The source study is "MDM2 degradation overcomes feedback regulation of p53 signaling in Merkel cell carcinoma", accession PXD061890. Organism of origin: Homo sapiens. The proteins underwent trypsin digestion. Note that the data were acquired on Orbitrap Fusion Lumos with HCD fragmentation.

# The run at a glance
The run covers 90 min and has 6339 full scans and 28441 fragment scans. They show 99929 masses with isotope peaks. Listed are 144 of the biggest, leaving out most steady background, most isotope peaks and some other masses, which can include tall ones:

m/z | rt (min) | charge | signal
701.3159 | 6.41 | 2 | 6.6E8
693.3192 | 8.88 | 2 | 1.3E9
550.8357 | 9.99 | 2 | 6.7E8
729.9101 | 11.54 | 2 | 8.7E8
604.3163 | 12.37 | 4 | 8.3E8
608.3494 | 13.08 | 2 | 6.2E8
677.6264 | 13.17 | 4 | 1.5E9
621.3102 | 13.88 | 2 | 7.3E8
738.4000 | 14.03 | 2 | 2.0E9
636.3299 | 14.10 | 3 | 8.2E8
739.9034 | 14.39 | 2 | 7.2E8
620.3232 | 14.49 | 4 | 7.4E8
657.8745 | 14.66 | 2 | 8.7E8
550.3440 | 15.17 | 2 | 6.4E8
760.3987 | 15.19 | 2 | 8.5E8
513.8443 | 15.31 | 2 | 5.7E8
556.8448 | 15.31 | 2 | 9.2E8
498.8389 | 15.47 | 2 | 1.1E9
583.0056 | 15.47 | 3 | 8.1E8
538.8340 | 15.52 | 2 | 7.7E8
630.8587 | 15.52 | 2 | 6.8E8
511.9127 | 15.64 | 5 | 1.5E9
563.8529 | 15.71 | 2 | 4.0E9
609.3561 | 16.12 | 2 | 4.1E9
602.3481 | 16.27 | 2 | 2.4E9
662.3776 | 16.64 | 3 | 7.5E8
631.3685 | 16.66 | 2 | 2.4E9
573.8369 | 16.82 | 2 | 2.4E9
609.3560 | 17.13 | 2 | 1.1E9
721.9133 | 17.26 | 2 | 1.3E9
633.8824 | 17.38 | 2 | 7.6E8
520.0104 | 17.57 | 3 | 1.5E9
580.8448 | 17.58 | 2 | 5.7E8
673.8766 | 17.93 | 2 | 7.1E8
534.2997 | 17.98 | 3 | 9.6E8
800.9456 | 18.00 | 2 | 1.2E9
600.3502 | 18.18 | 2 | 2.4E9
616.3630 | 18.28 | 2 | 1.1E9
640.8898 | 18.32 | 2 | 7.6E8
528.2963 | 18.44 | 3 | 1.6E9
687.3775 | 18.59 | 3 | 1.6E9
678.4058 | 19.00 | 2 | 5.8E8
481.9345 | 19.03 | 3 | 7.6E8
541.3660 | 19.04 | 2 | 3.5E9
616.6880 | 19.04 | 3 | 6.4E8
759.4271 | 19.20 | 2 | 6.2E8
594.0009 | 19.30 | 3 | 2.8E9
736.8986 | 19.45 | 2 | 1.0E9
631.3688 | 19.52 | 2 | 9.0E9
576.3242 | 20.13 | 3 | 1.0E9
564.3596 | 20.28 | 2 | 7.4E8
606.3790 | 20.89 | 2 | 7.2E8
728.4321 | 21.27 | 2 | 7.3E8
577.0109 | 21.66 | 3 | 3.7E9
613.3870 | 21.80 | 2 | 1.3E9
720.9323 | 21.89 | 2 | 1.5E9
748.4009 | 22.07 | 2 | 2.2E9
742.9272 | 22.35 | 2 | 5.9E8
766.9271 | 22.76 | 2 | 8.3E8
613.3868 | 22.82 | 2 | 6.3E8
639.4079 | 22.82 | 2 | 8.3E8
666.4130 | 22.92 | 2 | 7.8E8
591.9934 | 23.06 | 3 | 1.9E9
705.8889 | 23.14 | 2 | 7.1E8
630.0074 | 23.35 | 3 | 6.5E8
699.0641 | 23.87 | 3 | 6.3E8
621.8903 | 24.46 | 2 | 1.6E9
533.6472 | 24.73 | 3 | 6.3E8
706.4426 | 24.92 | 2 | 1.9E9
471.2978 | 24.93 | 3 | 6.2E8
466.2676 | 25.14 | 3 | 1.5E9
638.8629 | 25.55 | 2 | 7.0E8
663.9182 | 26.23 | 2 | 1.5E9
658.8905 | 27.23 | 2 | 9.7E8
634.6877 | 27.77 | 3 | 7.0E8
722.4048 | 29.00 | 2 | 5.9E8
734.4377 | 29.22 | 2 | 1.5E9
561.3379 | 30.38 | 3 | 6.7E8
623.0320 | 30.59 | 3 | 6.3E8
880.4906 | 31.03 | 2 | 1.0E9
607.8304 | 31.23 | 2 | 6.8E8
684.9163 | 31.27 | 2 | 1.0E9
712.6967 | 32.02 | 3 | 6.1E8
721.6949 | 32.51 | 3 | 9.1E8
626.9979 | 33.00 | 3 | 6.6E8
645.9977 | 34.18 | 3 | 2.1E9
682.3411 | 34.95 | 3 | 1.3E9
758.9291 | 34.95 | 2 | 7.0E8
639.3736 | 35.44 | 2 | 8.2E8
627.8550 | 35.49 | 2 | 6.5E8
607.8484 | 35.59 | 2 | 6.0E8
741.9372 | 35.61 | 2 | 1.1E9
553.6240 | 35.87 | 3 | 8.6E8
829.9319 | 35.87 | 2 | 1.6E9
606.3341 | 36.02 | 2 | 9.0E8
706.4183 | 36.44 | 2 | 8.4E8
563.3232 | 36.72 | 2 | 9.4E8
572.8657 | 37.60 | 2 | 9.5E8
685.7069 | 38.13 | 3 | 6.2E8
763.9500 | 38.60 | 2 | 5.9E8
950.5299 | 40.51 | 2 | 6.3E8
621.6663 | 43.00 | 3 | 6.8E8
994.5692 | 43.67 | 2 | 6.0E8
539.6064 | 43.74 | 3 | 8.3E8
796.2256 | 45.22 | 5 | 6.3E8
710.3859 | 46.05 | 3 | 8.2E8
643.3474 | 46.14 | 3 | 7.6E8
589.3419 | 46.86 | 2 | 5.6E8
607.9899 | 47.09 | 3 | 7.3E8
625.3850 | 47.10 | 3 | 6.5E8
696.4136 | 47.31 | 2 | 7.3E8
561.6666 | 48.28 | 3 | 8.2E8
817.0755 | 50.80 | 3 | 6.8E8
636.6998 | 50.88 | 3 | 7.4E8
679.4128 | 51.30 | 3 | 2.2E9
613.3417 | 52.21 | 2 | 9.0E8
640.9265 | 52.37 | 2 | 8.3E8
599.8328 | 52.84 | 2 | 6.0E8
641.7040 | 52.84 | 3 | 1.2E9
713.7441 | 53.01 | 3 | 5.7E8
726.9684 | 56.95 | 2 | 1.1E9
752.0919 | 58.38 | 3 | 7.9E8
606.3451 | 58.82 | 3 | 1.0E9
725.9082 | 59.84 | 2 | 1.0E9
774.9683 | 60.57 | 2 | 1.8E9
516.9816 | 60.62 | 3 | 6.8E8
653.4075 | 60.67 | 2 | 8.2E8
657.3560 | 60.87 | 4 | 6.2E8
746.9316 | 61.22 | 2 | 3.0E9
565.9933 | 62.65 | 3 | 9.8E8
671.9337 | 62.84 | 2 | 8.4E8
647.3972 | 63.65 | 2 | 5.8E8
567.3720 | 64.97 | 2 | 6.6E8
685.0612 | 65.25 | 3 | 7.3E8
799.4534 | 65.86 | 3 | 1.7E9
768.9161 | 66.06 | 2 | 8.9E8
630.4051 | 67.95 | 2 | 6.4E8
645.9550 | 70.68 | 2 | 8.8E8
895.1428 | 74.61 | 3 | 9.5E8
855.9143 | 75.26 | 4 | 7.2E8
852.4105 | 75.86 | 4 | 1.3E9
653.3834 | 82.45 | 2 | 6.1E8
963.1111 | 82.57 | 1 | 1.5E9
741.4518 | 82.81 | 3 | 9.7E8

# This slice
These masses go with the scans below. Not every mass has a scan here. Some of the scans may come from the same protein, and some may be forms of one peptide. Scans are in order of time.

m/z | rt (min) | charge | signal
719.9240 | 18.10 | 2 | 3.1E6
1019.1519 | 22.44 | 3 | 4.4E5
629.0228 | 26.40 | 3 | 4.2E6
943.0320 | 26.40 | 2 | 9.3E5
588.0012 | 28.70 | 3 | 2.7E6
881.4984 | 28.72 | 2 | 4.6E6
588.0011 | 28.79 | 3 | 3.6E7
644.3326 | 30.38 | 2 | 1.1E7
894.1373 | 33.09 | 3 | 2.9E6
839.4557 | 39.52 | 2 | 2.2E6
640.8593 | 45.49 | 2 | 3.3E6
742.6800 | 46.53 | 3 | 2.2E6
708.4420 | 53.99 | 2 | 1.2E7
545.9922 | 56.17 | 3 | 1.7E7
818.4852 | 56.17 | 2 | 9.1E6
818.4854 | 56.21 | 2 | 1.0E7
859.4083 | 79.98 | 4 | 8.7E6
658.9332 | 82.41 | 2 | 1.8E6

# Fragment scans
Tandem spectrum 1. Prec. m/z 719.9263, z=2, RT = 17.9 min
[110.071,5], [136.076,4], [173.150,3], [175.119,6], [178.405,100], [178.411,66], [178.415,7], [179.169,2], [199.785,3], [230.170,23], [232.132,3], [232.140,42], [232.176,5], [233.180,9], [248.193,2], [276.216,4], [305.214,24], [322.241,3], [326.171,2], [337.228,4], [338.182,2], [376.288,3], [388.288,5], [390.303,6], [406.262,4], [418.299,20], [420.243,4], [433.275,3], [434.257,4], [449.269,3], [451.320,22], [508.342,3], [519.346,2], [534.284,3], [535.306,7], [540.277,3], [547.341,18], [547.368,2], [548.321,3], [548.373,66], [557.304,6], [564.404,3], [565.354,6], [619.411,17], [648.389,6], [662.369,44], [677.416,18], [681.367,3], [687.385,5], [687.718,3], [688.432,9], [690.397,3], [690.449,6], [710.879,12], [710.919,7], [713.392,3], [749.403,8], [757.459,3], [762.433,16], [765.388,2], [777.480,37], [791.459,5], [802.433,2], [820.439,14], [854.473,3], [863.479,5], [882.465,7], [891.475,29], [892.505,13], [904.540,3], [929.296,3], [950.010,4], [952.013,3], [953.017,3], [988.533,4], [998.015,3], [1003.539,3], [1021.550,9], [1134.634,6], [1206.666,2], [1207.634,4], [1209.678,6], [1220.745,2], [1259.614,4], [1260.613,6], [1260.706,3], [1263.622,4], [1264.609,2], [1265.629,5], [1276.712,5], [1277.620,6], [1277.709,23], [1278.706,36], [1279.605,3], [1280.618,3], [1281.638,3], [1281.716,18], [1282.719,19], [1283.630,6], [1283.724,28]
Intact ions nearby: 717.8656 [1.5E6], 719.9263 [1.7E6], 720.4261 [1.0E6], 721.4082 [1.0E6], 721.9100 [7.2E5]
Annotated peaks: {"y1": 451.320, "y2": 548.373, "y3": 619.411, "y4": 690.449, "y5": 777.480, "y6": 892.505, "y7": 1021.550, "b1": 418.299, "b2": 547.341, "b3": 662.369, "b4": 749.403, "b5": 820.439, "b6": 891.475, "b7": 988.533, "y7-H2O": 1003.539, "b5-H2O": 802.433, "a1": 390.303, "a2": 519.346, "a6": 863.479, "parent-H2O^2": 710.919, "intact tag": 305.214}
Best hit: [+304.2071]-LEN[+0.9840]SAAPK[+304.2071] [99%]
Protein: Splicing factor 3B subunit 2 (SF3B2, Q13435)

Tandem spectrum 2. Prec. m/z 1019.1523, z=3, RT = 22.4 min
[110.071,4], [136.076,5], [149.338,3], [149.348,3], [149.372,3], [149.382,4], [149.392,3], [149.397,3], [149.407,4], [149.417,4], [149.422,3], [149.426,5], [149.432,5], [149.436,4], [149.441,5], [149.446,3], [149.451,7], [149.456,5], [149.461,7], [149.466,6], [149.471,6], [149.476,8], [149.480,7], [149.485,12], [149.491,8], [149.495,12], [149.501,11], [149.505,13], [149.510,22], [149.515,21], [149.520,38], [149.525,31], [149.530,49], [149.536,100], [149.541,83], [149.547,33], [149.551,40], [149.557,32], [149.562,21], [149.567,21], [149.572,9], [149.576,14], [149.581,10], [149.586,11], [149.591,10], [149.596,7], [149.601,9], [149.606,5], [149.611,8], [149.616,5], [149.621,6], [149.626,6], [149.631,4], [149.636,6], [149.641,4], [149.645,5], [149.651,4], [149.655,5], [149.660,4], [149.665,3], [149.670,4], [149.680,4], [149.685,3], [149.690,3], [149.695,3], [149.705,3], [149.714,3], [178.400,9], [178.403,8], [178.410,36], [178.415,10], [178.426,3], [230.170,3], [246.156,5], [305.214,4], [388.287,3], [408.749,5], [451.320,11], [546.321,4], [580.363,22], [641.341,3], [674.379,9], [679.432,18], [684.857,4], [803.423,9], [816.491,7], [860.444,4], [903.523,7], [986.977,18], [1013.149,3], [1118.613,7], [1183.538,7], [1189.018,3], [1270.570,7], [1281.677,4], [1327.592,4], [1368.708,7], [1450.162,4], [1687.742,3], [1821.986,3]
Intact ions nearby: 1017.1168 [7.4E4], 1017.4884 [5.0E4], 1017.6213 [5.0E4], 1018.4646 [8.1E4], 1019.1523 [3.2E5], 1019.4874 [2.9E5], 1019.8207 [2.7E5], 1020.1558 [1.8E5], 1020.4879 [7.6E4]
Annotated peaks: {"y1": 451.320, "y2": 580.363, "y3": 679.432, "y4": 816.491, "y4^2": 408.749, "y5": 903.523, "y7": 1118.613, "y8": 1281.677, "y8^2": 641.341, "y9": 1368.708, "y9^2": 684.857, "b3": 546.321, "b4": 674.379, "b5": 803.423, "b6": 860.444, "b8": 1183.538, "b9": 1270.570, "b10": 1327.592, "b13": 1687.742, "b19^2": 1189.018, "parent-H2O^3": 1013.149, "H immonium": 110.071, "Y immonium": 136.076, "intact tag": 305.214}
Best hit: [+304.2071]-PGSQEGC[+57.0215]YSGC[+57.0215]SLSYTNSHVEK[+304.2071] [90%]
Protein: Afadin- and alpha-actinin-binding protein (SSX2IP, Q9Y2D8)

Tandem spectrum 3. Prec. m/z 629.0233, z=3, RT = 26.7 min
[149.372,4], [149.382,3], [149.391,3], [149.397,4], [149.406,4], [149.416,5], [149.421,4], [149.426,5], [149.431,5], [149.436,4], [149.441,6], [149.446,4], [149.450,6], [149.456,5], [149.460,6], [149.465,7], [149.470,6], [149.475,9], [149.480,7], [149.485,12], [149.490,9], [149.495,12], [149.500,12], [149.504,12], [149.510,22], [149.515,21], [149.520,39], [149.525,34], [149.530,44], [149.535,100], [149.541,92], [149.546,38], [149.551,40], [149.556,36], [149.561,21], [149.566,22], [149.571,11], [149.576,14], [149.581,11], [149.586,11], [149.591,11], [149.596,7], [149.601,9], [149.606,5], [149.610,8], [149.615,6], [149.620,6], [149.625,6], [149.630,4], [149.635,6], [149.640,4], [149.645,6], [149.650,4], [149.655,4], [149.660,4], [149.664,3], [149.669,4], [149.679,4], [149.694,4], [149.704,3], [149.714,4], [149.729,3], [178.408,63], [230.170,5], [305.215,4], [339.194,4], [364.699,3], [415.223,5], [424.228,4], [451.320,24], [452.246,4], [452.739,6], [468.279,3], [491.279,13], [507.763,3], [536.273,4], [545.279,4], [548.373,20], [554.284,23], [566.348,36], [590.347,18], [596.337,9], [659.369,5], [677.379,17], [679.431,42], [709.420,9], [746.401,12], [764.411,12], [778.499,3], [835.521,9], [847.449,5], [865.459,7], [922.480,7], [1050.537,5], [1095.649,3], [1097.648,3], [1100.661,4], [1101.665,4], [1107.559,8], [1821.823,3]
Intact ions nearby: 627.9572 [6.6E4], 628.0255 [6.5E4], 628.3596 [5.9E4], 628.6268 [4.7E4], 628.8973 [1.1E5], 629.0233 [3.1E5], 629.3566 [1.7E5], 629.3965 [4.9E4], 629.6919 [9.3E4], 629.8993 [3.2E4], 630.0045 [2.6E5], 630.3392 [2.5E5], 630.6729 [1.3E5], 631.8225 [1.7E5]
Annotated peaks: {"y1": 451.320, "y2": 566.348, "y3": 679.431, "y4": 778.499, "y5": 835.521, "b2": 491.279, "b3": 590.347, "b4": 677.379, "b5": 764.411, "b6": 865.459, "b7": 922.480, "b8": 1050.537, "b9": 1107.559, "y9-NH3^2": 596.337, "b4-H2O": 659.369, "b5-H2O": 746.401, "b6-H2O": 847.449, "intact tag": 305.215}
Best hit: [+304.2071]-ADVSSTGQGVIDK[+304.2071] [99%]
Protein: Nuclear receptor coactivator 3 (NCOA3, Q9Y6Q9)

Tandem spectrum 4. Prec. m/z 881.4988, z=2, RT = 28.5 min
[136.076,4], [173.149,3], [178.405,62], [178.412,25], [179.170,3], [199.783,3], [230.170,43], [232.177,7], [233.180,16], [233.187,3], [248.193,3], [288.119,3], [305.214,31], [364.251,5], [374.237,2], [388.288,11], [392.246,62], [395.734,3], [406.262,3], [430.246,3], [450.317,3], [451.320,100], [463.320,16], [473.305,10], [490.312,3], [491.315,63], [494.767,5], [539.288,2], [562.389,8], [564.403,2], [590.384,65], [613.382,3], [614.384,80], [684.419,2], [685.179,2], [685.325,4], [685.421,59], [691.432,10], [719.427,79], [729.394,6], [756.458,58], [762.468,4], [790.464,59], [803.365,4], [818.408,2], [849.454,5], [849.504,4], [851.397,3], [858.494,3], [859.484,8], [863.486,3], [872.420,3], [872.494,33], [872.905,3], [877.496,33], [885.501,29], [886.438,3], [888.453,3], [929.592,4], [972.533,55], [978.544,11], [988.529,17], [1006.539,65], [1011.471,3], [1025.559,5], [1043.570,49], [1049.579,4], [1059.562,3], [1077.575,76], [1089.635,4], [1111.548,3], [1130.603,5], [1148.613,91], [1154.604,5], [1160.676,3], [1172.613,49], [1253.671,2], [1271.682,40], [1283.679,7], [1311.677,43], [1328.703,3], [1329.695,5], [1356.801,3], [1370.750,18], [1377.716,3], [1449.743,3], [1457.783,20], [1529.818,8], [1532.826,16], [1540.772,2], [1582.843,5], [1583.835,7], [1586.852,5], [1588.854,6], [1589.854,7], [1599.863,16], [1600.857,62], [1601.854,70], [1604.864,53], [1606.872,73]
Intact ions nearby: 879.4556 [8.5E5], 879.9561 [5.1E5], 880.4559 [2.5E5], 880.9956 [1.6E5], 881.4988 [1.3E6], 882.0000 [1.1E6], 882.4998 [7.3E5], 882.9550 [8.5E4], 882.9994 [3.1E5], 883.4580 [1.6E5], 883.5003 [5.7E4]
Annotated peaks: {"y1": 451.320, "y2": 614.384, "y3": 685.421, "y4": 756.458, "y5": 885.501, "y6": 972.533, "y7": 1043.570, "y8": 1172.613, "y9": 1271.682, "y10": 1370.750, "b1": 392.246, "b2": 491.315, "b3": 590.384, "b4": 719.427, "b5": 790.464, "b6": 877.496, "b7": 1006.539, "b8": 1077.575, "b9": 1148.613, "b10": 1311.677, "y7-H2O": 1025.559, "y8-H2O": 1154.604, "y9-H2O": 1253.671, "b2-H2O": 473.305, "b6-H2O": 859.484, "b7-H2O": 988.529, "b8-H2O": 1059.562, "b9-H2O": 1130.603, "a1": 364.251, "a2": 463.320, "a3": 562.389, "a4": 691.432, "a5": 762.468, "a6": 849.504, "a7": 978.544, "a8": 1049.579, "a10": 1283.679, "parent-H2O^2": 872.494, "internal EAS": 288.119, "Y immonium": 136.076, "intact tag": 305.214}
Best hit: [+304.2071]-SVVEASEAAYK[+304.2071] [99%]
Protein: 14-3-3 protein eta (YWHAH, Q04917)

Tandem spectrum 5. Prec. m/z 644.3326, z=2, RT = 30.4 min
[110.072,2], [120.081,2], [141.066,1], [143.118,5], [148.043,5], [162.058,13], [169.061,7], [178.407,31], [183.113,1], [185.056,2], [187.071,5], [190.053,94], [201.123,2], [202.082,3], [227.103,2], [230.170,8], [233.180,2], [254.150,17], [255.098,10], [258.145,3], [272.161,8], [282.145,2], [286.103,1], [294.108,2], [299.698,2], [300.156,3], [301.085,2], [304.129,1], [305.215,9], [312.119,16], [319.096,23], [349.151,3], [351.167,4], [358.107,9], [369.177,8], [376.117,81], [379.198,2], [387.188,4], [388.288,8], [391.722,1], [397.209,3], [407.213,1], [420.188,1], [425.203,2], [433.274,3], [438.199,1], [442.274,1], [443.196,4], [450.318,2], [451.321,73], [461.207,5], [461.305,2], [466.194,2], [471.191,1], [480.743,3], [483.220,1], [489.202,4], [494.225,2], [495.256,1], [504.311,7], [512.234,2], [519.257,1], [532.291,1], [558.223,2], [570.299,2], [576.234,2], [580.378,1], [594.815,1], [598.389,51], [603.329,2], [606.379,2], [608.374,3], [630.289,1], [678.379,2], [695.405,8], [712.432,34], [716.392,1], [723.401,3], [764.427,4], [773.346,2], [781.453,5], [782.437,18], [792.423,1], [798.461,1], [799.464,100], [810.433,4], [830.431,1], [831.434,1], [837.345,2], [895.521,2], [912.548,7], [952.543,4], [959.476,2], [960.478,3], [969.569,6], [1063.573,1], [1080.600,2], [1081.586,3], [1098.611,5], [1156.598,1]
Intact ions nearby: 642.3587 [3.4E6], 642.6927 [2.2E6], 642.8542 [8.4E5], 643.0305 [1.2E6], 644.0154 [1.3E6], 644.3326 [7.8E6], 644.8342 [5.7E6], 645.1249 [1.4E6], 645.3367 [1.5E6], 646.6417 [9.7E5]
Annotated peaks: {"y1": 451.321, "y2": 598.389, "y3": 712.432, "y4": 799.464, "y5": 912.548, "y6": 969.569, "y7": 1098.611, "b1": 190.053, "b2": 319.096, "b3": 376.117, "b4": 489.202, "b5": 576.234, "b7": 837.345, "y2-H2O": 580.378, "y3-NH3": 695.405, "y4-H2O": 781.453, "y4-NH3": 782.437, "y4-NH3^2": 391.722, "y5-NH3": 895.521, "y6-NH3": 952.543, "y7-H2O": 1080.600, "y7-NH3": 1081.586, "b2-CH4SO": 255.098, "b2-H2O": 301.085, "b3-CH4SO": 312.119, "b3-H2O": 358.107, "b4-CH4SO": 425.203, "b4-H2O": 471.191, "b5-CH4SO": 512.234, "b5-H2O": 558.223, "b7-CH4SO": 773.346, "a1": 162.058, "a4": 461.207, "internal EG-H2O": 169.061, "internal IS-H2O": 183.113, "internal EG": 187.071, "internal IS": 201.123, "internal SN": 202.082, "internal GIS": 258.145, "internal EGI-H2O": 282.145, "internal EGI": 300.156, "internal SNF": 349.151, "internal EGIS": 387.188, "F immonium": 120.081, "intact tag": 305.215}
Best hit: [+42.0106]-M[+15.9949]EGISNFK[+304.2071] [99%]
Protein: Lymphokine-activated killer T-cell-originated protein kinase (PBK, Q96KB5)

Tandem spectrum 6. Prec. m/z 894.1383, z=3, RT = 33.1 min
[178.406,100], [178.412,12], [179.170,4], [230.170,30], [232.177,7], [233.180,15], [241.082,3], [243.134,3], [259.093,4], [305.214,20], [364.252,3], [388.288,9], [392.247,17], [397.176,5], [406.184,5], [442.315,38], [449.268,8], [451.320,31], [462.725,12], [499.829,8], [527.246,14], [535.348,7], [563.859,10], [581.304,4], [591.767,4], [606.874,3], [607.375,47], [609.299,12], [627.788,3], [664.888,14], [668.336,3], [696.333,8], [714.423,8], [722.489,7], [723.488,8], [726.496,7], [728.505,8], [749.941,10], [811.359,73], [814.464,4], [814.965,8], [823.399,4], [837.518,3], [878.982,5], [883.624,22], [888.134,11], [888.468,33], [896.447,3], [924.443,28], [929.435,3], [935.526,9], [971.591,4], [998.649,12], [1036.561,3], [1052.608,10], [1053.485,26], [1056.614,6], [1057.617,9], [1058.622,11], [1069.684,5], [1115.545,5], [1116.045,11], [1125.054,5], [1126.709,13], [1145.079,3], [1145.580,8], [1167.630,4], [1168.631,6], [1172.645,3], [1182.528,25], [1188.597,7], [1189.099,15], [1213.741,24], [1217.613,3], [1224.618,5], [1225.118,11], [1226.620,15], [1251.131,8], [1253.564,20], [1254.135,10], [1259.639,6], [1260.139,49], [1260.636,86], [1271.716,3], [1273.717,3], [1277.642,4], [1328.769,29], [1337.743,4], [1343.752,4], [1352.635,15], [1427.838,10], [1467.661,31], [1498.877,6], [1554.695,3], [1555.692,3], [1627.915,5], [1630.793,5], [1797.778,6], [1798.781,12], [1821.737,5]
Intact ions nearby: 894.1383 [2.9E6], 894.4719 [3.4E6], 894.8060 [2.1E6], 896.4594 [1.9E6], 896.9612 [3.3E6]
Annotated peaks: {"y1": 451.320, "y2": 883.624, "y2^2": 442.315, "y3": 998.649, "y3^2": 499.829, "y4": 1069.684, "y4^2": 535.348, "y5": 1126.709, "y5^2": 563.859, "y6": 1213.741, "y6^2": 607.375, "y7": 1328.769, "y7^2": 664.888, "y8": 1427.838, "y8^2": 714.423, "y9": 1498.877, "y9^2": 749.941, "y10": 1627.915, "y10^2": 814.464, "y11^2": 878.982, "y12^2": 935.526, "y14^2": 1036.561, "y16^2": 1145.079, "b1": 392.247, "b2": 449.268, "b3": 609.299, "b4": 696.333, "b5": 811.359, "b6": 924.443, "b7": 1053.485, "b8": 1182.528, "b9": 1253.564, "b10": 1352.635, "b11": 1467.661, "b12": 1554.695, "b15": 1797.778, "b16^2": 1115.545, "a1": 364.252, "a3": 581.304, "a4": 668.336, "a6": 896.447, "parent-H2O^3": 888.134, "parent-NH3^3": 888.468, "internal EE-H2O": 241.082, "internal LE": 243.134, "internal EE": 259.093, "intact tag": 305.214, "y10^2 iso1": 814.965, "b16^2 iso1": 1116.045, "y16^2 iso1": 1145.580, "b12 iso1": 1555.692, "b15 iso1": 1798.781}
Best hit: [+304.2071]-SGC[+57.0215]SDLEEAVDSGADK[+304.2071]K[+304.2071] [99%]
Protein: Golgi-specific brefeldin A-resistance guanine nucleotide exchange factor 1 (GBF1, Q92538)

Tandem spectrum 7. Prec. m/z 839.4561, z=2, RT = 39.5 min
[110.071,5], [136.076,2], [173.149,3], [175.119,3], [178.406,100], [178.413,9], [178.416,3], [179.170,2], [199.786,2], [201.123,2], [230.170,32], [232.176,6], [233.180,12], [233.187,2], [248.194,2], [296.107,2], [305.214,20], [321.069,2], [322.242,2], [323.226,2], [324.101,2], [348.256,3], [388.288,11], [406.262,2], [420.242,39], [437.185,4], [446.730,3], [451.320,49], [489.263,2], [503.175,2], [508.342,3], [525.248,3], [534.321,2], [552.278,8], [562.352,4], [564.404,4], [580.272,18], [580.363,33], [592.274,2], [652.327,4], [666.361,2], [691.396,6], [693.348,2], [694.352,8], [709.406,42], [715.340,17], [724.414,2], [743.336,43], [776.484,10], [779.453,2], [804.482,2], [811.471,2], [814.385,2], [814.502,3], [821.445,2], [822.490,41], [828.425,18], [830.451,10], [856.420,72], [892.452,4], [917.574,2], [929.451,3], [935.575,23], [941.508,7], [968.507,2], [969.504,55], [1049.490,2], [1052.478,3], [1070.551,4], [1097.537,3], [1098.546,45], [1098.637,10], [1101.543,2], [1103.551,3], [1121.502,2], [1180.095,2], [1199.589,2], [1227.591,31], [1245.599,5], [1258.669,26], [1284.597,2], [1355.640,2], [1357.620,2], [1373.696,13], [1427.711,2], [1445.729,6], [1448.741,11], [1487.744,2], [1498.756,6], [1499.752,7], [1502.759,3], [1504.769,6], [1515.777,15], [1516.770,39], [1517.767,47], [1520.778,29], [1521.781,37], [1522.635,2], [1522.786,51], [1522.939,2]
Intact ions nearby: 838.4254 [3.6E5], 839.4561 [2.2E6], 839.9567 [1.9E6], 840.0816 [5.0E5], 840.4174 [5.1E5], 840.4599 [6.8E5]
Annotated peaks: {"y1": 451.320, "y2": 580.363, "y3": 709.406, "y4": 822.490, "y5": 935.575, "y6": 1098.637, "y7": 1258.669, "b1": 420.242, "b2": 580.272, "b3": 743.336, "b4": 856.420, "b5": 969.504, "b6": 1098.546, "b7": 1227.591, "y2-H2O": 562.352, "y3-H2O": 691.396, "y4-H2O": 804.482, "a2": 552.278, "a3": 715.340, "a4": 828.425, "a5": 941.508, "a6": 1070.551, "a7": 1199.589, "parent-H2O^2": 830.451, "internal C[+57.0215]Y-CO": 296.107, "internal C[+57.0215]Y": 324.101, "internal C[+57.0215]YL": 437.185, "Y immonium": 136.076, "intact tag": 305.214}
Best hit: [+304.2071]-DC[+57.0215]YLLEEK[+304.2071] [99%]
Protein: Afadin- and alpha-actinin-binding protein (SSX2IP, Q9Y2D8)
Further peaks fit a co-eluting peptide: [+304.2071]-TQC[+57.0215]PTC[+57.0215]C[+57.0215]VTVTEPDLK[+304.2071], charge 3, m/z 839.76; its peaks: b2 534.321, y2 564.404, b3 694.352, y4 776.484, b5 892.452, b6 1052.478

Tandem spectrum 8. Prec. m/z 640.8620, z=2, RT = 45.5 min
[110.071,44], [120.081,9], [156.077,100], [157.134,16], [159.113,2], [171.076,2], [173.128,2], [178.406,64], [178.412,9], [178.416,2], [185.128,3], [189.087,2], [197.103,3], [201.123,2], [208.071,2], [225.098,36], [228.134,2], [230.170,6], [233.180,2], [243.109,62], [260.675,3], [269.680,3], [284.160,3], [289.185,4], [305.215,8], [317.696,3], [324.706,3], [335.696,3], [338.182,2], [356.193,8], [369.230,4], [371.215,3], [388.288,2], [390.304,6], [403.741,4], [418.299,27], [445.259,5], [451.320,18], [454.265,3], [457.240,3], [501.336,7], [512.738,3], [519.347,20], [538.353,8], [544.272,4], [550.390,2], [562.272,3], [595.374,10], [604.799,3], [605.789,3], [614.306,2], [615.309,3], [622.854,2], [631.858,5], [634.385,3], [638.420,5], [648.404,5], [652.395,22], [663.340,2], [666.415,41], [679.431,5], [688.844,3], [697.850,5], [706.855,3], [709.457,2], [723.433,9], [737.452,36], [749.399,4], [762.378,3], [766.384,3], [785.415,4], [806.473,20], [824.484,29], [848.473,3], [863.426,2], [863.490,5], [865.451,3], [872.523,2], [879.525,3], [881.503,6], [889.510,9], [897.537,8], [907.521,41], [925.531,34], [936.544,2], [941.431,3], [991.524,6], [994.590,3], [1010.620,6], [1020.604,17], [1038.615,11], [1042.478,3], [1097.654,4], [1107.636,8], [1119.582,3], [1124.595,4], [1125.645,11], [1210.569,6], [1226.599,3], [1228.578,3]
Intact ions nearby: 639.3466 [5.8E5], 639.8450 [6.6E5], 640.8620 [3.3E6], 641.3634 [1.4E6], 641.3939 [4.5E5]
Annotated peaks: {"y1": 156.077, "y2": 243.109, "y3": 356.193, "y4": 457.240, "y5": 544.272, "y6": 615.309, "y7": 762.378, "y8": 863.426, "b1": 418.299, "b2": 519.347, "b3": 666.415, "b4": 737.452, "b5": 824.484, "b6": 925.531, "b7": 1038.615, "b8": 1125.645, "y2-H2O": 225.098, "y3-H2O": 338.182, "b2-H2O": 501.336, "b3-H2O": 648.404, "b5-H2O": 806.473, "b6-H2O": 907.521, "b7-H2O": 1020.604, "b8-H2O": 1107.636, "a1": 390.304, "a3": 638.420, "a4": 709.457, "a6": 897.537, "a7": 1010.620, "a8": 1097.654, "parent-H2O^2": 631.858, "internal ST-H2O": 171.076, "internal LS-CO": 173.128, "internal ST": 189.087, "internal LS": 201.123, "H immonium": 110.071, "F immonium": 120.081, "intact tag": 305.215}
Best hit: [+304.2071]-LTFASTLSH [99%]
Protein: DNA-directed RNA polymerase II subunit RPB2 (POLR2B, P30876)

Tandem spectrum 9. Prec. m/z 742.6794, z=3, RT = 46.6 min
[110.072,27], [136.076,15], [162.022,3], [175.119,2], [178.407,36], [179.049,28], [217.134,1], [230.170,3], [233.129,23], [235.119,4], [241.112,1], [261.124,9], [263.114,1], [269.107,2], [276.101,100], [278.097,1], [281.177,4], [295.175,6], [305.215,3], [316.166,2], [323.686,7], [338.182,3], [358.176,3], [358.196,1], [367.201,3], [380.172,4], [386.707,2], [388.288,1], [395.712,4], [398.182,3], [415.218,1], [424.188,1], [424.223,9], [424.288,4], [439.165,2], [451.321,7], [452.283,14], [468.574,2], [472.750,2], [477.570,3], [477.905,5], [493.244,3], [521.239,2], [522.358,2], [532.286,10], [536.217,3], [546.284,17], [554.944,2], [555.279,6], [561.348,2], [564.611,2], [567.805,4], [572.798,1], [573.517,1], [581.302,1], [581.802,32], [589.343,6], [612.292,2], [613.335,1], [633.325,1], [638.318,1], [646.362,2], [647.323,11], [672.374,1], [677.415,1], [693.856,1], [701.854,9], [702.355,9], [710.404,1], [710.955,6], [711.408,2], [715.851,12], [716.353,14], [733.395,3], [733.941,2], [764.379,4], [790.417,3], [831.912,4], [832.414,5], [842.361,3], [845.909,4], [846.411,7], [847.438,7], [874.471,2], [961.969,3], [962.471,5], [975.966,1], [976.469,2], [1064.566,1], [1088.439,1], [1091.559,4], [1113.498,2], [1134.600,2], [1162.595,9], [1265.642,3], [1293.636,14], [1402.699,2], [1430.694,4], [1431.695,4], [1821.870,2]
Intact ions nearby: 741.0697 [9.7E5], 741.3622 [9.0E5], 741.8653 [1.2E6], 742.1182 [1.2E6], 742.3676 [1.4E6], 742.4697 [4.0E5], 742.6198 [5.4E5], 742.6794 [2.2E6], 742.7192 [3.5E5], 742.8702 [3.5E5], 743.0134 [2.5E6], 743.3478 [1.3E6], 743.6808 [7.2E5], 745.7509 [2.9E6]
Annotated peaks: none made
Best hit: none found

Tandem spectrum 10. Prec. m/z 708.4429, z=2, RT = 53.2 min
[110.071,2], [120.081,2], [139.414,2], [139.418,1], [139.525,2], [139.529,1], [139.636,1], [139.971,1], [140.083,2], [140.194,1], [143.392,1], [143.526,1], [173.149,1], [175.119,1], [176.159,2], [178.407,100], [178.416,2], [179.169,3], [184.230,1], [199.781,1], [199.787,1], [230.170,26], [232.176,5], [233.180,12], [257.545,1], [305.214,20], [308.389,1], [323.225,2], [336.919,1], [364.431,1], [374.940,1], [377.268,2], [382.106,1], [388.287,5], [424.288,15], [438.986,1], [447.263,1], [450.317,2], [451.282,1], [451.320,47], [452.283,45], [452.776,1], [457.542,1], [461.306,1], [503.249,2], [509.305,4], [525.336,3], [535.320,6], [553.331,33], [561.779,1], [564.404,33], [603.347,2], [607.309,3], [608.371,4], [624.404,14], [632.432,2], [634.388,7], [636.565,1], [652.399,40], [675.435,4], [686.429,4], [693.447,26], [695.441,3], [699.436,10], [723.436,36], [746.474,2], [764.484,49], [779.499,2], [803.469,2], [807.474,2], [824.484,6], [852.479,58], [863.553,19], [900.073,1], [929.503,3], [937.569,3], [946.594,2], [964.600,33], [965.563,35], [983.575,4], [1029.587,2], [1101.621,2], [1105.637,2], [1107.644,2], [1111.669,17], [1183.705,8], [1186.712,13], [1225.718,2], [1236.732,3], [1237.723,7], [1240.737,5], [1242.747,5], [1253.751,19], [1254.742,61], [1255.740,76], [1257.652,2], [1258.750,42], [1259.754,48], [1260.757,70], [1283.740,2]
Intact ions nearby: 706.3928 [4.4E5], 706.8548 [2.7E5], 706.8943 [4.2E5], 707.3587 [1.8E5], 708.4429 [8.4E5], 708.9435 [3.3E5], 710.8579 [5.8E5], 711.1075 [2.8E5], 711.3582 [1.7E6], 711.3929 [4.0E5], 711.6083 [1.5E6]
Annotated peaks: {"y1": 451.320, "y2": 564.404, "y3": 693.447, "y4": 764.484, "y5": 863.553, "y6": 964.600, "b1": 452.283, "b2": 553.331, "b3": 652.399, "b4": 723.436, "b5": 852.479, "b6": 965.563, "y3-H2O": 675.435, "y4-H2O": 746.474, "y6-H2O": 946.594, "b2-H2O": 535.320, "b3-H2O": 634.388, "a1": 424.288, "a2": 525.336, "a3": 624.404, "a4": 695.441, "a5": 824.484, "a6": 937.569, "parent-H2O^2": 699.436, "F immonium": 120.081, "intact tag": 305.214}
Best hit: [+304.2071]-FTVAELK[+304.2071] [99%]
Protein: Splicing factor 3B subunit 2 (SF3B2, Q13435)

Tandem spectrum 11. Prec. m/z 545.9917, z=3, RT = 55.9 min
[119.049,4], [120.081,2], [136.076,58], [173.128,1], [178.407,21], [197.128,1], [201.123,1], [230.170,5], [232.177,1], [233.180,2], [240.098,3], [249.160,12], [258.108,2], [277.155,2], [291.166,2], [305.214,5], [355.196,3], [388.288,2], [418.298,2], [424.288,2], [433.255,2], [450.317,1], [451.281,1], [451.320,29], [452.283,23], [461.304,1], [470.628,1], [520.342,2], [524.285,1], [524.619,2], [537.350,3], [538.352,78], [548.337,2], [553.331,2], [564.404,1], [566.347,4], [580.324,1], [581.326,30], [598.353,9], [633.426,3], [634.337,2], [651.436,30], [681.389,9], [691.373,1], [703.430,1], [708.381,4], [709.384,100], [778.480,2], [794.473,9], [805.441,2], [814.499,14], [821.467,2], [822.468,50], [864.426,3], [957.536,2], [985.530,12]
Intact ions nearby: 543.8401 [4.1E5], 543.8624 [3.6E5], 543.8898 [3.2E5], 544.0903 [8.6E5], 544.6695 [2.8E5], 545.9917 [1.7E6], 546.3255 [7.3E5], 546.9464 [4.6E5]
Annotated peaks: {"y1": 451.320, "y2": 538.352, "y3": 651.436, "y4": 814.499, "b1": 452.283, "b2": 581.326, "b3": 709.384, "b4": 822.468, "b5": 985.530, "y2-H2O": 520.342, "y3-H2O": 633.426, "b3-H2O": 691.373, "b4-NH3": 805.441, "a1": 424.288, "a2": 553.331, "a3": 681.389, "a4": 794.473, "a5": 957.536, "internal LS-CO": 173.128, "internal LS": 201.123, "internal EQ-H2O": 240.098, "internal IY-CO": 249.160, "internal EQ": 258.108, "internal IY": 277.155, "F immonium": 120.081, "Y immonium": 136.076, "intact tag": 305.214}
Best hit: [+304.2071]-FEQIYLSK[+304.2071] [99%]
Protein: DNA-directed RNA polymerase II subunit RPB2 (POLR2B, P30876)

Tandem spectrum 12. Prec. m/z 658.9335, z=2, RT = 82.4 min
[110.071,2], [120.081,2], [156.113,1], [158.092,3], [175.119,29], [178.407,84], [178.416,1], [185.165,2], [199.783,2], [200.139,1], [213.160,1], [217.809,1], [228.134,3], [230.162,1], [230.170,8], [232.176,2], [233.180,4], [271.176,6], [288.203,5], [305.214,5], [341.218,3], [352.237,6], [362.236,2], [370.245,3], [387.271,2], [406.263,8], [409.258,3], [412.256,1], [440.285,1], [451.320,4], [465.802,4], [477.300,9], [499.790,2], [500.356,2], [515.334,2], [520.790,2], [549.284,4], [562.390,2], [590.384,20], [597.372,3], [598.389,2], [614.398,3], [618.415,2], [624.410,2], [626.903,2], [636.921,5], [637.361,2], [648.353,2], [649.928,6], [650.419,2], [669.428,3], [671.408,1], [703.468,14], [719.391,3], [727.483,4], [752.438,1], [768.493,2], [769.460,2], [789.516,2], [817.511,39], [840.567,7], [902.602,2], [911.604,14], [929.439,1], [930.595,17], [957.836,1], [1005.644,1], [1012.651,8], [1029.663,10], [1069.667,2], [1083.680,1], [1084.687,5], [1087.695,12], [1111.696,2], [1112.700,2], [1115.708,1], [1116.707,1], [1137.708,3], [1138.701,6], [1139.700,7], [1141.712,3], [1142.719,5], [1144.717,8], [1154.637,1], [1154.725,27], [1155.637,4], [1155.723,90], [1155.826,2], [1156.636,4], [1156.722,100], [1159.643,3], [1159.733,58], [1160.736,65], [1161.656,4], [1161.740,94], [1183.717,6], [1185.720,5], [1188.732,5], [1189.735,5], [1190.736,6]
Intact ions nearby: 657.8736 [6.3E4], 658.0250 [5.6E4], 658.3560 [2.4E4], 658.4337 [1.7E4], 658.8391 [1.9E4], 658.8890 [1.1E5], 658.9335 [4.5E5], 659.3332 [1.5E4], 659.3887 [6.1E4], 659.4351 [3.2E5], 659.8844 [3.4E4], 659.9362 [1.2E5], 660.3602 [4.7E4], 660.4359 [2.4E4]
Annotated peaks: {"y1": 175.119, "y2": 288.203, "y3": 387.271, "y4": 500.356, "y5": 614.398, "y6": 727.483, "y7": 840.567, "y8": 911.604, "b1": 406.263, "b2": 477.300, "b3": 590.384, "b4": 703.468, "b5": 817.511, "b6": 930.595, "b7": 1029.663, "y1-NH3": 158.092, "y2-NH3": 271.176, "y3-NH3": 370.245, "y5-NH3": 597.372, "a3": 562.390, "a5": 789.516, "a6": 902.602, "parent-H2O^2": 649.928, "parent-NH3^2": 650.419, "internal LLN": 341.218, "internal ALLN": 412.256, "internal LNIV": 440.285, "intact tag": 305.214}
Best hit: [+304.2071]-TALLNIVLR [99%]
Protein: BTB/POZ domain-containing protein 9 (BTBD9, Q96Q07)

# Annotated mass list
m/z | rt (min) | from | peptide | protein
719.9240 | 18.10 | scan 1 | [+304.2071]-LEN[+0.9840]SAAPK[+304.2071] | SF3B2
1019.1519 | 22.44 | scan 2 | [+304.2071]-PGSQEGC[+57.0215]YSGC[+57.0215]SLSYTNSHVEK[+304.2071] | SSX2IP
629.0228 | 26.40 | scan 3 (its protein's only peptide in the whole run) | [+304.2071]-ADVSSTGQGVIDK[+304.2071] | NCOA3 (rests on one peptide)
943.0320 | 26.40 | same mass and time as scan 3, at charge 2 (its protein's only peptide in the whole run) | [+304.2071]-ADVSSTGQGVIDK[+304.2071] | NCOA3 (rests on one peptide)
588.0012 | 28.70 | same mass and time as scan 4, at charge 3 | [+304.2071]-SVVEASEAAYK[+304.2071] | YWHAH
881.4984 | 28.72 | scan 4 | [+304.2071]-SVVEASEAAYK[+304.2071] | YWHAH
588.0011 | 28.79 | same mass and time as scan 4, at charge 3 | [+304.2071]-SVVEASEAAYK[+304.2071] | YWHAH
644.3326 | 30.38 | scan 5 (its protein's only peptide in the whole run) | [+42.0106]-M[+15.9949]EGISNFK[+304.2071] | PBK (rests on one peptide)
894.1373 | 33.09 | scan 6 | [+304.2071]-SGC[+57.0215]SDLEEAVDSGADK[+304.2071]K[+304.2071] | GBF1
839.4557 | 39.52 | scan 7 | [+304.2071]-DC[+57.0215]YLLEEK[+304.2071] | SSX2IP
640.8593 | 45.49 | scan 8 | [+304.2071]-LTFASTLSH | POLR2B
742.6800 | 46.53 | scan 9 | unassigned | -
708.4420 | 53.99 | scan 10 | [+304.2071]-FTVAELK[+304.2071] | SF3B2
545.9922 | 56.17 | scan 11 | [+304.2071]-FEQIYLSK[+304.2071] | POLR2B
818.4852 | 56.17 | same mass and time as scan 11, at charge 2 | [+304.2071]-FEQIYLSK[+304.2071] | POLR2B
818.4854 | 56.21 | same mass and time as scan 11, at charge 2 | [+304.2071]-FEQIYLSK[+304.2071] | POLR2B
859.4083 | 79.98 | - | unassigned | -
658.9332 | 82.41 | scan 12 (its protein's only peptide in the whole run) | [+304.2071]-TALLNIVLR | BTBD9 (rests on one peptide)

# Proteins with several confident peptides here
- Scans 1 and 10: 2 peptides of Splicing factor 3B subunit 2 (SF3B2, Q13435). These scans cover residues 413-420 and 460-466 of its 895 residues.
- Scans 2 and 7: 2 peptides of Afadin- and alpha-actinin-binding protein (SSX2IP, Q9Y2D8). These scans cover residues 422-429 and 589-610 of its 614 residues.
- Scans 8 and 11: 2 peptides of DNA-directed RNA polymerase II subunit RPB2 (POLR2B, P30876). These scans cover residues 88-95 and 473-481 of its 1174 residues.